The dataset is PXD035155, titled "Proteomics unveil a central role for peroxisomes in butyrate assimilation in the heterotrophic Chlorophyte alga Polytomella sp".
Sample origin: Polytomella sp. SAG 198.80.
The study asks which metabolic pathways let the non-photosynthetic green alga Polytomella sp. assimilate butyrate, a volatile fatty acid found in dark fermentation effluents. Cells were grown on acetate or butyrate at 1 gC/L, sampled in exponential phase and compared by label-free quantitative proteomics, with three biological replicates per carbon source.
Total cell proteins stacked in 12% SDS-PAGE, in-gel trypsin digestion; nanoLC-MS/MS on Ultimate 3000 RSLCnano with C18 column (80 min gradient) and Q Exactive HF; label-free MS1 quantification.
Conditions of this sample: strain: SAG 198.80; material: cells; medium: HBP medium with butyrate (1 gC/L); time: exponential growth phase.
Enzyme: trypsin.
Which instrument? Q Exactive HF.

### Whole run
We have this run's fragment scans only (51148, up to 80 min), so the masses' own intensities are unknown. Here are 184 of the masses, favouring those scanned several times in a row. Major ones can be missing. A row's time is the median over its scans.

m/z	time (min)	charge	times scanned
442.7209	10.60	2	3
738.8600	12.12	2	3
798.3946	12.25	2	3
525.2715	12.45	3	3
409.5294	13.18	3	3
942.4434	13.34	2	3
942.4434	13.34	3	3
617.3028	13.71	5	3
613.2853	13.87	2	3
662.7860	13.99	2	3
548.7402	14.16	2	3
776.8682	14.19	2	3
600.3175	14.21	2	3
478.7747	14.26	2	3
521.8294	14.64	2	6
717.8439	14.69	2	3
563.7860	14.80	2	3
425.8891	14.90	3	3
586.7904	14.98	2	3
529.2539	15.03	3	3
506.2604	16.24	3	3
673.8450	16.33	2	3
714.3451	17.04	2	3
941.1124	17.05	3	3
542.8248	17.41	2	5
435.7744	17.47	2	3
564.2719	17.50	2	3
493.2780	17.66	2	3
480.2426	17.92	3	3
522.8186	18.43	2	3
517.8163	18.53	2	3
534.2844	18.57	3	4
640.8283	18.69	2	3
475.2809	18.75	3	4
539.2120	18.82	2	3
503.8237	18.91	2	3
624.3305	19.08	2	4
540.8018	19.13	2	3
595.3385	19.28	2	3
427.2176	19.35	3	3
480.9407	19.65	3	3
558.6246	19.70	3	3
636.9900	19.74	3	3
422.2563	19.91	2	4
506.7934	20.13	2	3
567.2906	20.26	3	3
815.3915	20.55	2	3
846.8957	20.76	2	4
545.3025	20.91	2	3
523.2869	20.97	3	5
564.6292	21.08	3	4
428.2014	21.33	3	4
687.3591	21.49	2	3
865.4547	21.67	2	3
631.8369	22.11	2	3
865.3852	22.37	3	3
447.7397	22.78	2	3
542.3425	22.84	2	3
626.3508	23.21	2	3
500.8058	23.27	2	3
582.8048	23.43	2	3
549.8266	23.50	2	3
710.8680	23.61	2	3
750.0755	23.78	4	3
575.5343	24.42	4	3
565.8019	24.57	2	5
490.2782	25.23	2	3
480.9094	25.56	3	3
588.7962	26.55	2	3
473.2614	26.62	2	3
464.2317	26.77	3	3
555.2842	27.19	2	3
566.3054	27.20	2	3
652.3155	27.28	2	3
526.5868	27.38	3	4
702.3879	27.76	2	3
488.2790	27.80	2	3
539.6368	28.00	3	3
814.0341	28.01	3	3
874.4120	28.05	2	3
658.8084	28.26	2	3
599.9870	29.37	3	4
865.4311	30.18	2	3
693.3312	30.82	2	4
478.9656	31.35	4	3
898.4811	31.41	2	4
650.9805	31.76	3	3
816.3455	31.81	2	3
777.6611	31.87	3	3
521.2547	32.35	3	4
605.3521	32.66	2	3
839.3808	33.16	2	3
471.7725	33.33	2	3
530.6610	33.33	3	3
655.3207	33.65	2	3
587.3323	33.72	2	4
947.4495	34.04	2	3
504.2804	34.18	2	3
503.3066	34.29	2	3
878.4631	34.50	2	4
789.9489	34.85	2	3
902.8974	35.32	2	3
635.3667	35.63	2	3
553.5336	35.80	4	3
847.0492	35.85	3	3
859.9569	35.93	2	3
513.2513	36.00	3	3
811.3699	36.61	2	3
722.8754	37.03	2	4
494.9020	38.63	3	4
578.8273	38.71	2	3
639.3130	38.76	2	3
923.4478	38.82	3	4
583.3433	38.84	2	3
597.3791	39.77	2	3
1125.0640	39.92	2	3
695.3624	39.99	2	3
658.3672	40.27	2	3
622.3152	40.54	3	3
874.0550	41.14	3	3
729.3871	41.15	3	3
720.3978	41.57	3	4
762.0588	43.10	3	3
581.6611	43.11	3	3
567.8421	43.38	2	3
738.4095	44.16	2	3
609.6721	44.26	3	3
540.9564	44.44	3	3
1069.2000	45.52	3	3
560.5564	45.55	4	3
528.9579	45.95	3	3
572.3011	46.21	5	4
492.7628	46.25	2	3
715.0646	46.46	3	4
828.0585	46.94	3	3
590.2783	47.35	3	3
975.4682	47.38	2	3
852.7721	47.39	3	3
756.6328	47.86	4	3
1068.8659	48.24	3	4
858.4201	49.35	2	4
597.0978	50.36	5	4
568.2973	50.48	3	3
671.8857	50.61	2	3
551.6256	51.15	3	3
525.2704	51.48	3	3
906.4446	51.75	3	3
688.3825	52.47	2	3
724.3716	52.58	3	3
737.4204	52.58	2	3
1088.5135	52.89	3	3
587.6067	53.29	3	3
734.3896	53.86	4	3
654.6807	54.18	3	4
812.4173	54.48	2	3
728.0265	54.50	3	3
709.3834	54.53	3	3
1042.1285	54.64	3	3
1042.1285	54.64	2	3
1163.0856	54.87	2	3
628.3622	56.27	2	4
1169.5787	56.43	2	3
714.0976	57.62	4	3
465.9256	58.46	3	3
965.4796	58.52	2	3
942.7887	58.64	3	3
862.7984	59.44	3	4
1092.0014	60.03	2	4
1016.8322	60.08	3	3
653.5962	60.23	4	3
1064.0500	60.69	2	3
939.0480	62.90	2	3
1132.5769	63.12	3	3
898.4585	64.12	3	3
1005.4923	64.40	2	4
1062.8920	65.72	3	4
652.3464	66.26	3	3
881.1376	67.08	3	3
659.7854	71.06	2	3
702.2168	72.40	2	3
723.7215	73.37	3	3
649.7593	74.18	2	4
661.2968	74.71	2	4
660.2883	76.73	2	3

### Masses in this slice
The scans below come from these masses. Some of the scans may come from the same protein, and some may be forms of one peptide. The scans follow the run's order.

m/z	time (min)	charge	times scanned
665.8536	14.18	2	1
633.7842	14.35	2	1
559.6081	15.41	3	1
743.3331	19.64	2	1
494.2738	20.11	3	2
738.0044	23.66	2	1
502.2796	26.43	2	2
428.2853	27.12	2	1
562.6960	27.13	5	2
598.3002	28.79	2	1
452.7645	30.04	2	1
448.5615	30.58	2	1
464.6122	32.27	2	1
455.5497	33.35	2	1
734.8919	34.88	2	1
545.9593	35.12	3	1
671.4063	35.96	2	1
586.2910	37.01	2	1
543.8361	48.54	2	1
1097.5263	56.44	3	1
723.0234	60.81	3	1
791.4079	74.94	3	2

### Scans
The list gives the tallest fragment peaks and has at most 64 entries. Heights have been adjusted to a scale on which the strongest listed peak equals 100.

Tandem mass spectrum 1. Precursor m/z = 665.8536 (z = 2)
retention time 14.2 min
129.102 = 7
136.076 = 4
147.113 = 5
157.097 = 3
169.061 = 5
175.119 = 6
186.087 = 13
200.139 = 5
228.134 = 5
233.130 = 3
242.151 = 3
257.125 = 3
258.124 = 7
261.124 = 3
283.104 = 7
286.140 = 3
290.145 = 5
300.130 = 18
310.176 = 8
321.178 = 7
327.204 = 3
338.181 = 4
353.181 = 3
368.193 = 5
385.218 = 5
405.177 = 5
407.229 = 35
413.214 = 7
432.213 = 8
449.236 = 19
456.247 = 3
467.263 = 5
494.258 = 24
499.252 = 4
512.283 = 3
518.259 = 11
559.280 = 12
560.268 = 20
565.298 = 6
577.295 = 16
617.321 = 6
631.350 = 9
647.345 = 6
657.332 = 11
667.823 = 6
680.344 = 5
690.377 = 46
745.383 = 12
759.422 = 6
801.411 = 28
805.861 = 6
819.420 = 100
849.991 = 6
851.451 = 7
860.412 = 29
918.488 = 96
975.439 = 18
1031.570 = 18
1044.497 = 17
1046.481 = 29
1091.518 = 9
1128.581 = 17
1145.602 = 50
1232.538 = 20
Ion assignments: 147.11 (y1 +K); 321.18 (y3 +SS); 449.24 (y4 +Q); 577.30 (y5 +Q); 690.38 (y6 +I); 819.42 (y7 +E); 918.49 (y8 +V); 1031.57 (y9 +L); 186.09 (b2 +GQ); 300.13 (b3 +N); 413.21 (b4 +L); 512.28 (b5 +V); 129.10 (y1-H2O); 432.21 (y4-NH3); 559.28 (y5-H2O); 560.27 (y5-NH3); 801.41 (y7-H2O); 1128.58 (y10-NH3); 169.06 (b2-NH3); 283.10 (b3-NH3); 385.22 (a4); 657.33 (prec-NH3²⁺); 200.14 (internal NL-CO); 228.13 (internal NL); 242.15 (internal IQ); 257.13 (internal QQ); 327.20 (internal NLV); 456.25 (internal NLVE); 499.25 (internal EIQQ)
Best hit: GQNLVEIQQSSK - 99%
From: K Homology domain-containing protein (PPAR00522_LOCUS8358, A0A7S0UXS2, Polytomella parva)

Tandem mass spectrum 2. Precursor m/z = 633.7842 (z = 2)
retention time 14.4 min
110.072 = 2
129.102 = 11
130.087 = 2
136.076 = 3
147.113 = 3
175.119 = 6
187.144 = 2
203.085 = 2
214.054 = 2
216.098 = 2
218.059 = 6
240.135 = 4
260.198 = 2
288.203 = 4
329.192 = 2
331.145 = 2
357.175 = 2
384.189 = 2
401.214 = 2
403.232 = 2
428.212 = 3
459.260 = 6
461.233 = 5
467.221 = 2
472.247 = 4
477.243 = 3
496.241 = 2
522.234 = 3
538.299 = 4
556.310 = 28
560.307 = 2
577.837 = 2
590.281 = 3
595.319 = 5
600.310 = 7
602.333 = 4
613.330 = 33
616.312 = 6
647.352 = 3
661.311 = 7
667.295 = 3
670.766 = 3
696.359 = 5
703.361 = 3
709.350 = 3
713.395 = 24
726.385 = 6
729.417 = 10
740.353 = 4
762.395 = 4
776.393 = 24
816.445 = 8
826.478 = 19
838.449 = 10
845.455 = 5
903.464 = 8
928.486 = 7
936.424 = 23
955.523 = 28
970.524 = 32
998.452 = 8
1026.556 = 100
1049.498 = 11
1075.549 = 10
Ion assignments: 147.11 (y1 +K); 459.26 (y5); 556.31 (y6 +P); 613.33 (y7 +G); 776.39 (y8 +Y); 936.42 (y9 +C(cam)); 1049.50 (y10 +L); 218.06 (b2 +GC(cam)); 331.15 (b3 +L); 129.10 (y1-H2O); 130.09 (y1-NH3); 538.30 (y6-H2O); 595.32 (y7-H2O); 216.10 (internal GTG); 136.08 (imm(Y))
Best hit: GC(cam)LC(cam)YGPPGTGK - 99%
From: AAA+ ATPase domain-containing protein (PPAR00522_LOCUS22098, A0A7S0VM72, Polytomella parva)

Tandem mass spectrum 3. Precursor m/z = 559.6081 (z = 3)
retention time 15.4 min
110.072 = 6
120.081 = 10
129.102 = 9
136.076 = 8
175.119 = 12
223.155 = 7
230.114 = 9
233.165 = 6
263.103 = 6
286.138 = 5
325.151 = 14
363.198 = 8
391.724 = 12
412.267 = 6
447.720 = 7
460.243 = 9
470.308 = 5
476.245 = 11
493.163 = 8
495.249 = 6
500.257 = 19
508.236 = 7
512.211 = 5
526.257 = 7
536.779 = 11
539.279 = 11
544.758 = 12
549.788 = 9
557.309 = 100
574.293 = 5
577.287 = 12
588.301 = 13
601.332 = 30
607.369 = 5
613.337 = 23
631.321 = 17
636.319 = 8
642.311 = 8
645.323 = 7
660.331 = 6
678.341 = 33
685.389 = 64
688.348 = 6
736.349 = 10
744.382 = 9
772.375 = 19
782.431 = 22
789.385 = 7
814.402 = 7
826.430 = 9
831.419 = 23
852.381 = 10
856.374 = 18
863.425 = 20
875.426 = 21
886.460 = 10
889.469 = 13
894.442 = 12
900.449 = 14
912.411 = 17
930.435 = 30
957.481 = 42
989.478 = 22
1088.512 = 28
Ion assignments: 175.12 (y1 +R); 363.20 (y3 +ST); 500.26 (y4 +H); 613.34 (y5 +L); 744.38 (y6 +M); 831.42 (y7 +S); 989.48 (y9 +SA); 495.25 (y9²⁺); 772.38 (b7); 930.44 (b9 +AS); 814.40 (y7-NH3); 912.41 (b9-H2O); 110.07 (imm(H)); 120.08 (imm(F))
Best hit: FEHTGLSASMLHSTR isolated at M+3 - 99%
From: RNA helicase (PPAR00522_LOCUS9962, A0A7S0YFI4, Polytomella parva)

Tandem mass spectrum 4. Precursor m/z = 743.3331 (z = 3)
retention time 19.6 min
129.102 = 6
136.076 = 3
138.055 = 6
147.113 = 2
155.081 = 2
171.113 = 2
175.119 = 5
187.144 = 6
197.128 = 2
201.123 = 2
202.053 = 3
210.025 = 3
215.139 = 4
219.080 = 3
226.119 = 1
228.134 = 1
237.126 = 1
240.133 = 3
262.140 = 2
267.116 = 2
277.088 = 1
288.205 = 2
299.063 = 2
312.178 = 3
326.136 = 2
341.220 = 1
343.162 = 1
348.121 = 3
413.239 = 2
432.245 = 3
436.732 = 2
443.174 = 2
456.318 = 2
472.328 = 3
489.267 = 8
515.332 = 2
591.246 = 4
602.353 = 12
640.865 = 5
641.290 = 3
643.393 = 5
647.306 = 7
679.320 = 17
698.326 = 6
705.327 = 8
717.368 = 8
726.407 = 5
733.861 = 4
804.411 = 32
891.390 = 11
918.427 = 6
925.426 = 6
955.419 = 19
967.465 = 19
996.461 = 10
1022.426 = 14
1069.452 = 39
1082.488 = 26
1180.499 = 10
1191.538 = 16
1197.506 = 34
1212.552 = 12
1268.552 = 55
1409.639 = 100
Ion assignments: 147.11 (y1 +K); 262.14 (y2 +D); 432.25 (y4 +GL); 489.27 (y5 +G); 602.35 (y6 +I); 717.37 (y7 +D); 804.41 (y8 +S); 967.47 (y9 +Y); 1082.49 (y10 +D); 1409.64 (y13 +PTE); 705.33 (y13²⁺); 219.08 (b2 +AM(ox)); 348.12 (b3 +E); 129.10 (y1-H2O); 996.46 (y18-H2O²⁺); 155.08 (b2-CH4SO); 171.11 (internal IG); 228.13 (internal IGG); 277.09 (internal M(ox)E); 341.22 (internal IGGL); 343.16 (internal DIGG); 443.17 (internal PTED); 136.08 (imm(Y))
Best hit: AM(ox)EVDEKPTEDYSDIGGLDK - 99%
From: AAA+ ATPase domain-containing protein (PPAR00522_LOCUS22098, A0A7S0VM72, Polytomella parva)

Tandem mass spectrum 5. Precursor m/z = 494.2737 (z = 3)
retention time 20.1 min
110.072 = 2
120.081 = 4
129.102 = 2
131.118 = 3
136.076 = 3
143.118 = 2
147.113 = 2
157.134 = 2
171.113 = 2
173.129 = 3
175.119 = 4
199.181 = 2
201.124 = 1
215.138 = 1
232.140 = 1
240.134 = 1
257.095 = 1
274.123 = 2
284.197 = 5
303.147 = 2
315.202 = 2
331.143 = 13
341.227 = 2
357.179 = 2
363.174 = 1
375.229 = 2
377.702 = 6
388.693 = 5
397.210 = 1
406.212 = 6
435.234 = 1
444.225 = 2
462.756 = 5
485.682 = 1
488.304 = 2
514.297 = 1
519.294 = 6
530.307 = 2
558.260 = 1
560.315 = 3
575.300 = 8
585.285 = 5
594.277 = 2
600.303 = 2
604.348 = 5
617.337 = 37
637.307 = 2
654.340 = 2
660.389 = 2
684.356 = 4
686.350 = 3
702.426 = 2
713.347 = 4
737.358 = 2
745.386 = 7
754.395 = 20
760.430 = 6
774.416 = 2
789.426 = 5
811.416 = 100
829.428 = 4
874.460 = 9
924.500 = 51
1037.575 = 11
Ion assignments: 175.12 (y1 +R); 560.32 (y5); 617.34 (y6 +G); 754.40 (y7 +H); 377.70 (y7²⁺); 811.42 (y8 +G); 406.21 (y8²⁺); 924.50 (y9 +I); 462.76 (y9²⁺); 1037.58 (y10 +L); 519.29 (y10²⁺); 604.35 (y12²⁺ +GL); 684.36 (y13²⁺ +C(cam)); 274.12 (b2 +LC(cam)); 331.14 (b3 +G); 444.23 (b4 +L); 600.30 (y6-NH3); 397.21 (y8-H2O²⁺); 303.15 (a3); 143.12 (internal GL-CO); 171.11 (internal GL); 173.13 (internal TV-CO); 201.12 (internal TV); 284.20 (internal GLL); 110.07 (imm(H))
Best hit: LC(cam)GLLIGHGGQTVR - 99%
From: K Homology domain-containing protein (PPAR00522_LOCUS8358, A0A7S0UXS2, Polytomella parva)

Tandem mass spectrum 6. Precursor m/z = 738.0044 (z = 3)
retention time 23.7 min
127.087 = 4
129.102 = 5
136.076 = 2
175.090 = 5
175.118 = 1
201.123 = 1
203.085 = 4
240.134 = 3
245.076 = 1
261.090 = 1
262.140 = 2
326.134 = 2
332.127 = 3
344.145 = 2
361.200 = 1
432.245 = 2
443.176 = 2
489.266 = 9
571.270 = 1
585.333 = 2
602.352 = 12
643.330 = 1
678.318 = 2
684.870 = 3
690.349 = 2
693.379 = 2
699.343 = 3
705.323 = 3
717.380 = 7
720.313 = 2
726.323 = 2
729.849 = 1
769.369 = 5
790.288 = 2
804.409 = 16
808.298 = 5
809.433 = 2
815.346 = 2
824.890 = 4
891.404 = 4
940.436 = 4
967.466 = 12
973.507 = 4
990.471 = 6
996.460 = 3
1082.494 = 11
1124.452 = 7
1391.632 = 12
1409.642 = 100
Against scan 4, this peptide measures about 15.99 Da lighter. Recurring here: that scan's y5, y6, y7, y8, y9, y10, y13 and y13²⁺. Shifted by that mass: that scan's b3 to 332.13.
Ion assignments: 262.14 (y2 +DK); 432.25 (y4 +GL); 489.27 (y5 +G); 602.35 (y6 +I); 717.38 (y7 +D); 804.41 (y8 +S); 967.47 (y9 +Y); 1082.49 (y10 +D); 1409.64 (y13 +PTE); 705.32 (y13²⁺); 769.37 (y14²⁺ +K); 891.40 (y16²⁺ +DE); 203.09 (b2 +AM); 332.13 (b3 +E); 129.10 (y1-H2O); 1391.63 (y13-H2O); 824.89 (y15-H2O²⁺); 996.46 (y18-H2O²⁺); 175.09 (a2); 245.08 (internal DE); 261.09 (internal ME); 326.13 (internal EVD-H2O); 344.15 (internal EVD); 443.18 (internal PTED); 136.08 (imm(Y))
Best hit: AMEVDEKPTEDYSDIGGLDK - 99%
From: AAA+ ATPase domain-containing protein (PPAR00522_LOCUS22098, A0A7S0VM72, Polytomella parva)

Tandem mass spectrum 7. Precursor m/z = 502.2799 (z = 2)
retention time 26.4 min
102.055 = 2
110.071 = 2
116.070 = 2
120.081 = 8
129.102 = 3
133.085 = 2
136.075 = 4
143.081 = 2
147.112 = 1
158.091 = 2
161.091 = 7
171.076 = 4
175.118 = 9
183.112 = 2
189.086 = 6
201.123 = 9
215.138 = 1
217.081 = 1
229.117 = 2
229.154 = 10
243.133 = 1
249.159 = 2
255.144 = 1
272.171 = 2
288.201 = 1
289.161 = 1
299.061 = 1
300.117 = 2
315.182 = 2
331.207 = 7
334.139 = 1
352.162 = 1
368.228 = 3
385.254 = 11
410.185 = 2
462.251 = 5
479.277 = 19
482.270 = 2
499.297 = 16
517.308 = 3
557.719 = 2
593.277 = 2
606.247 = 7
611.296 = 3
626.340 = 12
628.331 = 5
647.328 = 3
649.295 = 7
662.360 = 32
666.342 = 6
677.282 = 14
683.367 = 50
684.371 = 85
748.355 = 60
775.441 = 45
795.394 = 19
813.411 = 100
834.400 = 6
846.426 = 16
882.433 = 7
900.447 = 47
Ion assignments: 175.12 (y1 +R); 288.20 (y2 +L); 385.25 (y3 +P); 499.30 (y4 +N); 662.36 (y5 +Y); 775.44 (y6 +L); 229.12 (b2 +EV); 158.09 (y1-NH3); 368.23 (y3-NH3); 482.27 (y4-NH3); 102.06 (a1); 201.12 (a2); 136.08 (imm(Y))
Best hit: EVLYNPLR - 99%
From: Peroxin-19 (PPAR00522_LOCUS22129, A0A7S0VN39, Polytomella parva)

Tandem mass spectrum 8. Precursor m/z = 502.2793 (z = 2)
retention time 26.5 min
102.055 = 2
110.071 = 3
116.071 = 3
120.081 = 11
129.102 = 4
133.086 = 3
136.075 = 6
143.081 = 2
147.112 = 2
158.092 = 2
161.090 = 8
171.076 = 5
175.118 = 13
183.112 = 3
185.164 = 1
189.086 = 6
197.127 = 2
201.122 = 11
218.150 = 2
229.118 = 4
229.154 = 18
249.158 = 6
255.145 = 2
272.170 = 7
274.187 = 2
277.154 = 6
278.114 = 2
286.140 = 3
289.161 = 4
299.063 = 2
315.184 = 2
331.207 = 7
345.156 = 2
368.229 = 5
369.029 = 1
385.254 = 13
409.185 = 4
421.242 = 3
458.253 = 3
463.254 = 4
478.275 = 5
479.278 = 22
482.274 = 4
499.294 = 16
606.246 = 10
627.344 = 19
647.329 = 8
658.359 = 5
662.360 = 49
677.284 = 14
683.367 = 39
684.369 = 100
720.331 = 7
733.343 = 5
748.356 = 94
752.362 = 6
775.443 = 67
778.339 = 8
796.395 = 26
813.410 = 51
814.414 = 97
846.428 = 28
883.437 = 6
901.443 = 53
The same precursor as scan 7 and at about the same time. Shared peaks include that scan's b2, y1, y3, y4, y5 and y6.
Ion assignments: 175.12 (y1 +R); 385.25 (y3 +PL); 499.29 (y4 +N); 662.36 (y5 +Y); 775.44 (y6 +L); 229.12 (b2 +EV); 158.09 (y1-NH3); 368.23 (y3-NH3); 482.27 (y4-NH3); 102.06 (a1); 201.12 (a2); 136.08 (imm(Y))
Best hit: EVLYNPLR - 98%
From: Peroxin-19 (PPAR00522_LOCUS22129, A0A7S0VN39, Polytomella parva)

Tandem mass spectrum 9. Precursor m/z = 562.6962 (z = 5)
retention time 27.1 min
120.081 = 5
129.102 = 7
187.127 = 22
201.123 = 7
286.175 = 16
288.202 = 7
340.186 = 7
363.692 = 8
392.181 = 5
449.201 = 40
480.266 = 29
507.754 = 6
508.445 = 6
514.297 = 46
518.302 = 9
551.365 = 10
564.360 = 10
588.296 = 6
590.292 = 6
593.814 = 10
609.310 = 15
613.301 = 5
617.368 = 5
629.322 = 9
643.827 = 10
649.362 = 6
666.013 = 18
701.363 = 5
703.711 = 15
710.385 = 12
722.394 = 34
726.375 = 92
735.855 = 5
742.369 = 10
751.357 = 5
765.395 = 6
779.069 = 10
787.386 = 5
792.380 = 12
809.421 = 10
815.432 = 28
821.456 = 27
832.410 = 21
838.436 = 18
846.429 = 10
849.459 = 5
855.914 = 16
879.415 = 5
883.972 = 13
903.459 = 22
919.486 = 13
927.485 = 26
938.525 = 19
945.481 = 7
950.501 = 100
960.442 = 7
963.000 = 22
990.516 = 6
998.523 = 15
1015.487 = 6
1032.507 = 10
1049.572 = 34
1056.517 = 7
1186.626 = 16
Ion assignments: 480.27 (y4); 609.31 (y5 +E); 722.39 (y6 +I); 821.46 (y7 +V); 950.50 (y8 +E); 1049.57 (y9 +V); 1186.63 (y10 +H); 593.81 (y10²⁺); 815.43 (y14²⁺); 883.97 (y15²⁺ +H); 927.49 (y16²⁺ +S); 963.00 (y17²⁺ +A); 998.52 (y18²⁺ +A); 666.01 (y18³⁺); 703.71 (y19³⁺ +L); 201.12 (b2 +VT); 340.19 (internal IEP)
Best hit: VTIGSQDLAASHTITQHVEVIEPHAR - 99%
From: RNA helicase (PPAR00522_LOCUS9962, A0A7S0YFI4, Polytomella parva)

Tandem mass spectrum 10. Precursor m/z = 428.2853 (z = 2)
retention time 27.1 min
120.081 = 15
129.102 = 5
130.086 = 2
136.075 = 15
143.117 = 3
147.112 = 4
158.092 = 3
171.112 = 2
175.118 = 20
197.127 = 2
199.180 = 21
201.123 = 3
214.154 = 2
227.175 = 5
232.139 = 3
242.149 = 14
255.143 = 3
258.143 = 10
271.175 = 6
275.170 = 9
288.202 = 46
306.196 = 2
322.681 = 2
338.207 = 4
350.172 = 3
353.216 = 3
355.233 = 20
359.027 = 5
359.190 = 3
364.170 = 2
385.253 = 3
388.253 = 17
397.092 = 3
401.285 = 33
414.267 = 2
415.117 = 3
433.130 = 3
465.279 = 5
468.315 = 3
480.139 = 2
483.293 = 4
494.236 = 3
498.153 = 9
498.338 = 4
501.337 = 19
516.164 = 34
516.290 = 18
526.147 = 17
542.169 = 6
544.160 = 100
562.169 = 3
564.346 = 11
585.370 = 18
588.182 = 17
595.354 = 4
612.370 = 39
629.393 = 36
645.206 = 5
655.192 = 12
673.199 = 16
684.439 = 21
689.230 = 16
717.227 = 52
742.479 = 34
Ion assignments: 147.11 (y1 +K); 275.17 (y2 +Q); 388.25 (y3 +L); 501.34 (y4 +L); 629.39 (y5 +Q); 742.48 (y6 +L); 227.18 (b2 +LL); 355.23 (b3 +Q); 468.32 (b4 +L); 129.10 (y1-H2O); 130.09 (y1-NH3); 258.14 (y2-NH3); 612.37 (y5-NH3); 338.21 (b3-NH3); 199.18 (a2); 483.29 (internal QLLQ)
Best hit: LLQLLQK - 99%
From: RNA helicase (PPAR00522_LOCUS9962, A0A7S0YFI4, Polytomella parva)

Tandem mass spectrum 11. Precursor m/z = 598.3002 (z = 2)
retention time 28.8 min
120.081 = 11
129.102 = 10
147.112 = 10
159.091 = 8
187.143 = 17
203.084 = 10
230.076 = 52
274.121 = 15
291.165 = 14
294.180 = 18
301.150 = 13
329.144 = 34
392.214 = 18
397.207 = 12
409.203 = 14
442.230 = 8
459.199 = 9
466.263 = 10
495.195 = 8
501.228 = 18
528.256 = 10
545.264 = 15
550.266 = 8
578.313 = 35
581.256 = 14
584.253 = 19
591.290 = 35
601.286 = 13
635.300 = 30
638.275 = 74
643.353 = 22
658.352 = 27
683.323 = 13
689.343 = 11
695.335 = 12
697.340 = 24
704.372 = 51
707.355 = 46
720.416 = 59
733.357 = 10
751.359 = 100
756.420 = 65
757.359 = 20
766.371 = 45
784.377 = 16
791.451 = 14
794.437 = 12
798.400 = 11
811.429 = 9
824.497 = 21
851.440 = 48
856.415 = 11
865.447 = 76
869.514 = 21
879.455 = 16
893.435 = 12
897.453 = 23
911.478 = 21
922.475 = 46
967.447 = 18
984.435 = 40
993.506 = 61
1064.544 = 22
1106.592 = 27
Ion assignments: 147.11 (y1 +K); 591.29 (y5); 704.37 (y6 +L); 851.44 (y7 +F); 922.48 (y8 +A); 993.51 (y9 +A); 1064.54 (y10 +A); 203.08 (b2 +MA); 274.12 (b3 +A); 129.10 (y1-H2O); 120.08 (imm(F))
Best hit: MAAAFLC(cam)NAVK - 99%
From: RNA helicase (PPAR00522_LOCUS9962, A0A7S0YFI4, Polytomella parva)
Further peaks fit a co-eluting peptide: AAQDIALDSLAPTHPIR (3+, m/z 596.99): 720.42 (y6); 791.45 (y7); 798.40 (b8); 1106.59 (y10)

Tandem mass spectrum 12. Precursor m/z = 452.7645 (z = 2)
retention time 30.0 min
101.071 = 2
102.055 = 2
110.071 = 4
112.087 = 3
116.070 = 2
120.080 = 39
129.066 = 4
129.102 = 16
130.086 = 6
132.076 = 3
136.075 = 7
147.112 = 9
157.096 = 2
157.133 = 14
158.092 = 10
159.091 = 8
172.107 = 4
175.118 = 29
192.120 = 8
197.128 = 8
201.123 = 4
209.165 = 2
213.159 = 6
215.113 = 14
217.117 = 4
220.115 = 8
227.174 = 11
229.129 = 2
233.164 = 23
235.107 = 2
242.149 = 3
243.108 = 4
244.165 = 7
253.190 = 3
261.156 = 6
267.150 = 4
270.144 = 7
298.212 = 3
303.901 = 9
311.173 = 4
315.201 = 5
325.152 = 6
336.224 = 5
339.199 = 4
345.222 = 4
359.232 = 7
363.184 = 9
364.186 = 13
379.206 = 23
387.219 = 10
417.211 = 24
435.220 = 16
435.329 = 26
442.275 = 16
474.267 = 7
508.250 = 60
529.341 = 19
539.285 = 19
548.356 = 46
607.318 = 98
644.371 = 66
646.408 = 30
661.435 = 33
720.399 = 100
Ion assignments: 175.12 (y1 +R); 379.21 (y3 +GF); 508.25 (y4 +E); 607.32 (y5 +V); 720.40 (y6 +L); 298.21 (b3 +ALL); 158.09 (y1-NH3); 157.13 (a2); 102.06 (imm(E)); 112.09 (imm(R-NH3)); 120.08 (imm(F))
Best hit: ALLVEGFR - 85% or something else - 15%
From: RRM domain-containing protein (PPAR00522_LOCUS8004, A0A7S0UYX9, Polytomella parva)

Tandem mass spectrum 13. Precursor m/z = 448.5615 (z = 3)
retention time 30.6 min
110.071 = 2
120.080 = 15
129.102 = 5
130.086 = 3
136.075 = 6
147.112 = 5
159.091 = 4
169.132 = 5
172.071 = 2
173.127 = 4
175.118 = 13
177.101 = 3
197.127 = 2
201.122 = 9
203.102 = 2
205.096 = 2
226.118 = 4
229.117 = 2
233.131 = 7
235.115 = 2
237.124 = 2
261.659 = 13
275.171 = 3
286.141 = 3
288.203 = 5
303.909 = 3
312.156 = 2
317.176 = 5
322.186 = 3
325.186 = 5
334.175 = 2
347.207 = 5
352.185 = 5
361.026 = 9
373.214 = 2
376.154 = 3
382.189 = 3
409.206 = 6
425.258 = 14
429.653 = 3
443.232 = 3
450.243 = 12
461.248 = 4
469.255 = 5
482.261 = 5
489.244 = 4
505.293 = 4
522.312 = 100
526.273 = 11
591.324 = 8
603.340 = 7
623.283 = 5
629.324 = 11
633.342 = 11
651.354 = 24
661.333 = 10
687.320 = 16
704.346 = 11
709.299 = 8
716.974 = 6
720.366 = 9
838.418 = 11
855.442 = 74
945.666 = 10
Ion assignments: 175.12 (y1 +R); 288.20 (y2 +I); 425.26 (y3 +H); 522.31 (y4 +P); 261.66 (y4²⁺); 651.35 (y5 +E); 855.44 (y7 +GF); 376.15 (b3 +M(ox)LD); 633.34 (y5-H2O); 317.18 (y5-H2O²⁺); 838.42 (y7-NH3); 197.13 (b2-CH4SO); 312.16 (b3-CH4SO); 482.26 (b5-CH4SO); 629.32 (b6-CH4SO); 233.13 (a2); 177.10 (internal GF-CO); 201.12 (internal LD-CO); 205.10 (internal GF); 229.12 (internal LD); 286.14 (internal DLG); 110.07 (imm(H)); 120.08 (imm(F))
Best hit: M(ox)LDLGFEPHIR - 99%
From: RNA helicase (PPAR00522_LOCUS9962, A0A7S0YFI4, Polytomella parva)

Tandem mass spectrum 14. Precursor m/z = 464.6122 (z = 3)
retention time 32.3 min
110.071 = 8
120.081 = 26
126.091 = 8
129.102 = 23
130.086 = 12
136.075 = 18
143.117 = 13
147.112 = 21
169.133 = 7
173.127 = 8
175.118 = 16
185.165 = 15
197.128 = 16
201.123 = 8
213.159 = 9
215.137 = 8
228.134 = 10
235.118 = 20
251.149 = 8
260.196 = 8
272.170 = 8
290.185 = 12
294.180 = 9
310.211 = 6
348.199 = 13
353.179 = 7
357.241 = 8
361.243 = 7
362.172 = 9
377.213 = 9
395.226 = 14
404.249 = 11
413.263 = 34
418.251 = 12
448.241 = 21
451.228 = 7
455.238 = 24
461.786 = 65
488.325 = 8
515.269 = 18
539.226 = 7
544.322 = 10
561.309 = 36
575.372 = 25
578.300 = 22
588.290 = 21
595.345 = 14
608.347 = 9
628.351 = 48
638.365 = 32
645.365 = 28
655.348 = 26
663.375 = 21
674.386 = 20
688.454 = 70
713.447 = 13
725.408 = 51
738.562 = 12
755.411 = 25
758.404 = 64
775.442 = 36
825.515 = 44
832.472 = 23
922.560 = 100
Ion assignments: 147.11 (y1 +K); 260.20 (y2 +L); 361.24 (y3 +T); 575.37 (y5 +TL); 688.45 (y6 +L); 825.52 (y7 +H); 413.26 (y7²⁺); 922.56 (y8 +P); 461.79 (y8²⁺); 228.13 (b2 +VQ); 129.10 (y1-H2O); 130.09 (y1-NH3); 638.37 (y11-NH3²⁺); 348.20 (internal PHL); 663.38 (internal PHLTLT); 110.07 (imm(H))
Best hit: VQLEPHLTLTLK - 99%
From: Radial spoke head protein 9 homolog (PPAR00522_LOCUS14047, A0A7S0V3D7, Polytomella parva)

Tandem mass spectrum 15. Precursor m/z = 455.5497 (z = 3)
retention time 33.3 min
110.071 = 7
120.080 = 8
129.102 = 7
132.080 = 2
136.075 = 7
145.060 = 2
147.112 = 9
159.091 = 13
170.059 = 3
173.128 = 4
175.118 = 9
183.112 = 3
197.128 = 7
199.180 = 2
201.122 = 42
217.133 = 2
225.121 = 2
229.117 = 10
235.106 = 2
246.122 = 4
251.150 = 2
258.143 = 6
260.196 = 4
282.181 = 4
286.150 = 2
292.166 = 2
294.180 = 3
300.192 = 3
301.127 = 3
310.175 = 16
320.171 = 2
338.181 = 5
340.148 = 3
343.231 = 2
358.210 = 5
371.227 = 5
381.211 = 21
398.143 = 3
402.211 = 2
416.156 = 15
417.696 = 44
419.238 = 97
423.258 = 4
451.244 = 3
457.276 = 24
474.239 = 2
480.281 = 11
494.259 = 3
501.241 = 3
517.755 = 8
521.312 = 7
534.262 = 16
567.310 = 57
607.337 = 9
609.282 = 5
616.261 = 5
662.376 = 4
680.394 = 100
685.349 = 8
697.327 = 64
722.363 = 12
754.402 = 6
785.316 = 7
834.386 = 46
Ion assignments: 175.12 (y1 +R); 419.24 (y3 +PF); 534.26 (y4 +D); 697.33 (y5 +Y); 834.39 (y6 +H); 417.70 (y6²⁺); 474.24 (y7²⁺ +I); 517.76 (y8²⁺ +S); 145.06 (b2 +GS); 402.21 (y3-NH3); 173.13 (internal SI-CO); 183.11 (internal SI-H2O); 201.12 (internal SI); 251.15 (internal IH); 301.13 (internal HY); 320.17 (internal SIH-H2O); 338.18 (internal SIH); 416.16 (internal HYD); 501.24 (internal SIHY); 110.07 (imm(H)); 120.08 (imm(F)); 136.08 (imm(Y)); 159.09 (imm(W))
Best hit: GSWSIHYDPFR - 99%
From: Radial spoke head protein 9 homolog (PPAR00522_LOCUS14047, A0A7S0V3D7, Polytomella parva)

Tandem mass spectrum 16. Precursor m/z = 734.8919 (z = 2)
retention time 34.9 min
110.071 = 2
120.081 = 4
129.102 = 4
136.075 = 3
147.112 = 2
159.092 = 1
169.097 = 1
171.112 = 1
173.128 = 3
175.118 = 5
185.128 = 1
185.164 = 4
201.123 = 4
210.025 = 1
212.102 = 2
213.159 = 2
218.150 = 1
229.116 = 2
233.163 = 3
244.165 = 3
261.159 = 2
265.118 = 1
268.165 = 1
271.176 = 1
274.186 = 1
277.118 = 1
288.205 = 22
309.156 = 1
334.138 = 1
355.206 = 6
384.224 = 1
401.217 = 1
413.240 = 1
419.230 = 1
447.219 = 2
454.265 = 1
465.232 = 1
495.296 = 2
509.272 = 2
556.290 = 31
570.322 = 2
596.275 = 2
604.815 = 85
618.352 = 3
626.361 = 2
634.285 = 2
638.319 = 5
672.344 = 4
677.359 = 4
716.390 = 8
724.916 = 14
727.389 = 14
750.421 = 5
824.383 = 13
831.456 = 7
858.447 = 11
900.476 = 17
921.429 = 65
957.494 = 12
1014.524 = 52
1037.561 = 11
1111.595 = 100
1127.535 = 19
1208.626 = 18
Ion assignments: 175.12 (y1 +R); 288.21 (y2 +L); 716.39 (y6); 900.48 (y8 +PS); 957.49 (y9 +G); 1014.52 (y10 +G); 556.29 (y11²⁺ +P); 1208.63 (y12 +P); 604.82 (y12²⁺); 261.16 (b2 +FI); 271.18 (y2-NH3); 233.16 (a2); 173.13 (internal SL-CO); 185.13 (internal LA); 201.12 (internal SL); 212.10 (internal PGG); 229.12 (internal DL); 309.16 (internal PPGG); 509.27 (internal PGGPSL); 120.08 (imm(F))
Best hit: FIPPGGPSLAEDLR - 99%
From: Radial spoke head protein 9 homolog (PPAR00522_LOCUS14047, A0A7S0V3D7, Polytomella parva)

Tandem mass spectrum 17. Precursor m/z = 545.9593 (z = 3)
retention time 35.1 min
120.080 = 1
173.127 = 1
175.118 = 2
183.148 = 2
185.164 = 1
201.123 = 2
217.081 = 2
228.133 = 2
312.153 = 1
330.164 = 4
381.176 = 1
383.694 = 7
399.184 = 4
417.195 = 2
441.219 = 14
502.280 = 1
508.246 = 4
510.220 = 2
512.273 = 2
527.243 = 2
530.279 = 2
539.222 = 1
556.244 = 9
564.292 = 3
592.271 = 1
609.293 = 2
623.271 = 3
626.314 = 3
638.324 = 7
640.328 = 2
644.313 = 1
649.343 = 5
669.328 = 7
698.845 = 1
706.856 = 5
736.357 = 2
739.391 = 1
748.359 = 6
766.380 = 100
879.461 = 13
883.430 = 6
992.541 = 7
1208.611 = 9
Ion assignments: 175.12 (y1 +R); 441.22 (y3 +HE); 556.24 (y4 +D); 669.33 (y5 +I); 766.38 (y6 +P); 383.69 (y6²⁺); 879.46 (y7 +I); 992.54 (y8 +L); 1208.61 (y10 +SE); 228.13 (b2 +VQ); 539.22 (y4-NH3); 626.31 (b6-H2O); 739.39 (b7-H2O); 173.13 (internal SL-CO); 201.12 (internal SL); 217.08 (internal SE); 312.15 (internal LSE-H2O); 330.16 (internal LSE); 417.20 (internal SLSE); 592.27 (internal PIDHE)
Best hit: VQSLSELIPIDHER - 99%
From: K Homology domain-containing protein (PPAR00522_LOCUS8358, A0A7S0UXS2, Polytomella parva)

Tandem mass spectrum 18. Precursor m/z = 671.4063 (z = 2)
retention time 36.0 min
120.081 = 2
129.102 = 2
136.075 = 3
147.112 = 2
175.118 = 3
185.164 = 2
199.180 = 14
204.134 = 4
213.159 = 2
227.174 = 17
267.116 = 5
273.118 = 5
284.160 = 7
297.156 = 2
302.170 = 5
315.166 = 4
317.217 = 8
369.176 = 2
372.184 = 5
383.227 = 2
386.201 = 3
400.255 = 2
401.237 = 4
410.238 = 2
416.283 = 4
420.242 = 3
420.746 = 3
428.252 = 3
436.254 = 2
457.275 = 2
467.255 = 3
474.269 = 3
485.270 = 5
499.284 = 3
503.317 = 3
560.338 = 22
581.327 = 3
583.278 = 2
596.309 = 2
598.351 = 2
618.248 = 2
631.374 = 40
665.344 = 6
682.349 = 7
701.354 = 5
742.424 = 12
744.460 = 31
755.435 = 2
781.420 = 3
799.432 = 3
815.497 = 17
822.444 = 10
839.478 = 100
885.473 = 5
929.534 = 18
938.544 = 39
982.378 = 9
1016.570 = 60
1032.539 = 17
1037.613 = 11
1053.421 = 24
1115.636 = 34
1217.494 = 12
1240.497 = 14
Ion assignments: 147.11 (y1 +K); 204.13 (y2 +G); 317.22 (y3 +I); 416.28 (y4 +V); 503.32 (y5 +S); 560.34 (y6 +G); 631.37 (y7 +A); 744.46 (y8 +I); 815.50 (y9 +A); 929.53 (y10 +N); 1016.57 (y11 +S); 1115.64 (y12 +V); 227.17 (b2 +LL); 598.35 (b6); 129.10 (y1-H2O); 581.33 (b6-NH3); 199.18 (a2); 185.16 (internal LV-CO); 213.16 (internal LV); 273.12 (internal SNA); 315.17 (internal AGSV); 372.18 (internal VSNA); 386.20 (internal SNAI)
Best hit: LLVSNAIAGSVIGK - 99%
From: K Homology domain-containing protein (PPAR00522_LOCUS8358, A0A7S0UXS2, Polytomella parva)

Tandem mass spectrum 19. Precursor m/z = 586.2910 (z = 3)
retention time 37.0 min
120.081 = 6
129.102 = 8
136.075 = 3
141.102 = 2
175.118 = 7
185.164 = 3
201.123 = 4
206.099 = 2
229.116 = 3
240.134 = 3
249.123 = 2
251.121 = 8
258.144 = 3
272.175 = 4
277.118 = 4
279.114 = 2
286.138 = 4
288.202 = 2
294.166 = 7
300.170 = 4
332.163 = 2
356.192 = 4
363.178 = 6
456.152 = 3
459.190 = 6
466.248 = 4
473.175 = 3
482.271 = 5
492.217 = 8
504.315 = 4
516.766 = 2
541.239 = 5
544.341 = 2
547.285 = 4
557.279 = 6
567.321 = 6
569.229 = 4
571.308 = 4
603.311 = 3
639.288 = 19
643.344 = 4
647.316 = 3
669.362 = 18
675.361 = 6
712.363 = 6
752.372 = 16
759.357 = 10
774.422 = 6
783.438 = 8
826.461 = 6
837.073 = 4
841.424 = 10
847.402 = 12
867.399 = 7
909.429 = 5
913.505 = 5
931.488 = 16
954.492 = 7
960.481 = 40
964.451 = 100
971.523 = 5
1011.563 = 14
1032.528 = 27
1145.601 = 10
Ion assignments: -
Best hit: none found

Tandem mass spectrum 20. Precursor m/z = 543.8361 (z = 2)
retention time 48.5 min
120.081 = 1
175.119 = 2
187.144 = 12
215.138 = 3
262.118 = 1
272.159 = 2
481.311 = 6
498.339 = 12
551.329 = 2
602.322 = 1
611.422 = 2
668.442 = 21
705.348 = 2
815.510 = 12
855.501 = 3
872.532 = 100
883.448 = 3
Ion assignments: 175.12 (y1 +R); 498.34 (y4 +PII); 611.42 (y5 +L); 668.44 (y6 +G); 815.51 (y7 +F); 872.53 (y8 +G); 215.14 (b2 +TL); 272.16 (b3 +G); 481.31 (y4-NH3); 855.50 (y8-NH3); 187.14 (a2); 262.12 (internal GFG); 120.08 (imm(F))
Best hit: TLGFGLPIIR - 99%
From: RNA helicase (PPAR00522_LOCUS9962, A0A7S0YFI4, Polytomella parva)

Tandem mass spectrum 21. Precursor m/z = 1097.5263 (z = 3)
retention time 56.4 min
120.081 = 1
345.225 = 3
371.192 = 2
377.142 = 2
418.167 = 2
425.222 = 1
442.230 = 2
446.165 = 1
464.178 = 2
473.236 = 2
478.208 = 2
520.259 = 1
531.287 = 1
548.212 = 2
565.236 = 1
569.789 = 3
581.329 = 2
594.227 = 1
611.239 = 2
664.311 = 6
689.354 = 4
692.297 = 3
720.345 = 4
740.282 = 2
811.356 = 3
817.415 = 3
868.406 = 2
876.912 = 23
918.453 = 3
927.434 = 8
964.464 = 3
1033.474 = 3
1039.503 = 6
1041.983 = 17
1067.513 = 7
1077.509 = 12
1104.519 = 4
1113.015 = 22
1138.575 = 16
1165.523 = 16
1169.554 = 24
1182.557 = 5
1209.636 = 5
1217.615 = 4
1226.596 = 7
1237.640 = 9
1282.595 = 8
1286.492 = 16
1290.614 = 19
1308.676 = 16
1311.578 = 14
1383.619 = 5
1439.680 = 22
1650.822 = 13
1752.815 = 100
Ion assignments: -
Best hit: no reliable match

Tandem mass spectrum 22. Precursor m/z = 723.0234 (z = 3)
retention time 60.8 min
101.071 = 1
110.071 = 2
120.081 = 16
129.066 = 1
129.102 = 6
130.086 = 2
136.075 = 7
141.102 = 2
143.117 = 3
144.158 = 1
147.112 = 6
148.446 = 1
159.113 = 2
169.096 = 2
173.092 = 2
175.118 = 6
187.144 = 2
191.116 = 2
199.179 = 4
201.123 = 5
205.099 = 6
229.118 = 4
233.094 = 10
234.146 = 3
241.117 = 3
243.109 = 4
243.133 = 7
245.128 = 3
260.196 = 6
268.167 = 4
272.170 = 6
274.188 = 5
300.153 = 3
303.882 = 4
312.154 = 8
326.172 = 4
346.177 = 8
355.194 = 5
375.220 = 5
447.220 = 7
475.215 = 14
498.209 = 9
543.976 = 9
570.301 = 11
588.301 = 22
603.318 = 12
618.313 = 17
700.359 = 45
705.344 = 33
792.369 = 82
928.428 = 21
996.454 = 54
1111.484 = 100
Ion assignments: 147.11 (y1 +K); 260.20 (y2 +I); 375.22 (y3 +D); 618.31 (y5 +NE); 705.34 (y6 +S); 792.37 (y7 +S); 996.45 (y9 +GF); 1111.48 (y10 +D); 233.09 (b2 +TM); 346.18 (b3 +L); 475.22 (b4 +E); 588.30 (b5 +L); 129.10 (y1-H2O); 130.09 (y1-NH3); 570.30 (b5-H2O); 205.10 (a2); 201.12 (internal LD-CO); 229.12 (internal LD); 243.11 (internal NQ); 243.13 (internal LE); 245.13 (internal ML); 101.07 (imm(Q)); 120.08 (imm(F))
Best hit: TMLELLNQLDGFSSNEDIK - 99%
From: AAA+ ATPase domain-containing protein (PPAR00522_LOCUS22098, A0A7S0VM72, Polytomella parva)

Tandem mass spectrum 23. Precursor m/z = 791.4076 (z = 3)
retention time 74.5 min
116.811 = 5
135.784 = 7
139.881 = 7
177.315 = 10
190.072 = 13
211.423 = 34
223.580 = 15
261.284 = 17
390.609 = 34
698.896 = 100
Ion assignments: 698.90 (y11²⁺)
Best hit: IDVGMSLEMLNRPAEWLEIR - 55% or something else - 45%
From: Calcineurin-like phosphoesterase domain-containing protein (PPAR00522_LOCUS16814, A0A7S0VE90, Polytomella parva), if the peptide is right

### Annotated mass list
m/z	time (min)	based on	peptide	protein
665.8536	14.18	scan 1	GQNLVEIQQSSK	K Homology domain-containing protein (A0A7S0UXS2)
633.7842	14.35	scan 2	GC(cam)LC(cam)YGPPGTGK	AAA+ ATPase domain-containing protein (A0A7S0VM72)
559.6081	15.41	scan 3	FEHTGLSASMLHSTR isolated at M+3	RNA helicase (A0A7S0YFI4)
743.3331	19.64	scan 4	AM(ox)EVDEKPTEDYSDIGGLDK	AAA+ ATPase domain-containing protein (A0A7S0VM72)
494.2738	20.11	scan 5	LC(cam)GLLIGHGGQTVR	K Homology domain-containing protein (A0A7S0UXS2)
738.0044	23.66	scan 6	AMEVDEKPTEDYSDIGGLDK	AAA+ ATPase domain-containing protein (A0A7S0VM72)
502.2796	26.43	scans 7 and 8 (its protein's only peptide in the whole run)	EVLYNPLR	Peroxin-19 (A0A7S0VN39) (rests on one peptide)
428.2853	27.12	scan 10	LLQLLQK	RNA helicase (A0A7S0YFI4)
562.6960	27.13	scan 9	VTIGSQDLAASHTITQHVEVIEPHAR	RNA helicase (A0A7S0YFI4)
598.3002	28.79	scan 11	MAAAFLC(cam)NAVK	RNA helicase (A0A7S0YFI4)
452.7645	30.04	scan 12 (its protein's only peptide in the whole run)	ALLVEGFR	RRM domain-containing protein (A0A7S0UYX9) (rests on one peptide)
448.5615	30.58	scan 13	M(ox)LDLGFEPHIR	RNA helicase (A0A7S0YFI4)
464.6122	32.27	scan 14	VQLEPHLTLTLK	Radial spoke head protein 9 homolog (A0A7S0V3D7)
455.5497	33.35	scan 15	GSWSIHYDPFR	Radial spoke head protein 9 homolog (A0A7S0V3D7)
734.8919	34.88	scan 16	FIPPGGPSLAEDLR	Radial spoke head protein 9 homolog (A0A7S0V3D7)
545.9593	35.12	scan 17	VQSLSELIPIDHER	K Homology domain-containing protein (A0A7S0UXS2)
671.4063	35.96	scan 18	LLVSNAIAGSVIGK	K Homology domain-containing protein (A0A7S0UXS2)
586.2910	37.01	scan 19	unlabelled	-
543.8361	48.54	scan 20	TLGFGLPIIR	RNA helicase (A0A7S0YFI4)
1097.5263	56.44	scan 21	unlabelled	-
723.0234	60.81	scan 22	TMLELLNQLDGFSSNEDIK	AAA+ ATPase domain-containing protein (A0A7S0VM72)
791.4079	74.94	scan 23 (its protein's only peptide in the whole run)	IDVGMSLEMLNRPAEWLEIR (uncertain)	Calcineurin-like phosphoesterase domain-containing protein (A0A7S0VE90), if the peptide is right (rests on one peptide)

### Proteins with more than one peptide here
- Scans 1, 5, 17 and 18: 4 peptides of K Homology domain-containing protein (PPAR00522_LOCUS8358, A0A7S0UXS2, Polytomella parva). These scans cover residues 28-41, 127-140, 152-165 and 246-257 of its 345 residues.
- Scans 2, 4, 6 and 22: 3 peptides of AAA+ ATPase domain-containing protein (PPAR00522_LOCUS22098, A0A7S0VM72, Polytomella parva). These scans cover residues 161-180, 209-220 and 296-314 of its 395 residues.
- Scans 3, 9, 10, 11, 13 and 20: 6 peptides of RNA helicase (PPAR00522_LOCUS9962, A0A7S0YFI4, Polytomella parva). These scans cover residues 173-187, 220-229, 330-340, 366-402 and 406-412 of its 587 residues.
- Scans 14, 15 and 16: 3 peptides of Radial spoke head protein 9 homolog (PPAR00522_LOCUS14047, A0A7S0V3D7, Polytomella parva). These scans cover residues 2-13 and 202-226 of its 268 residues.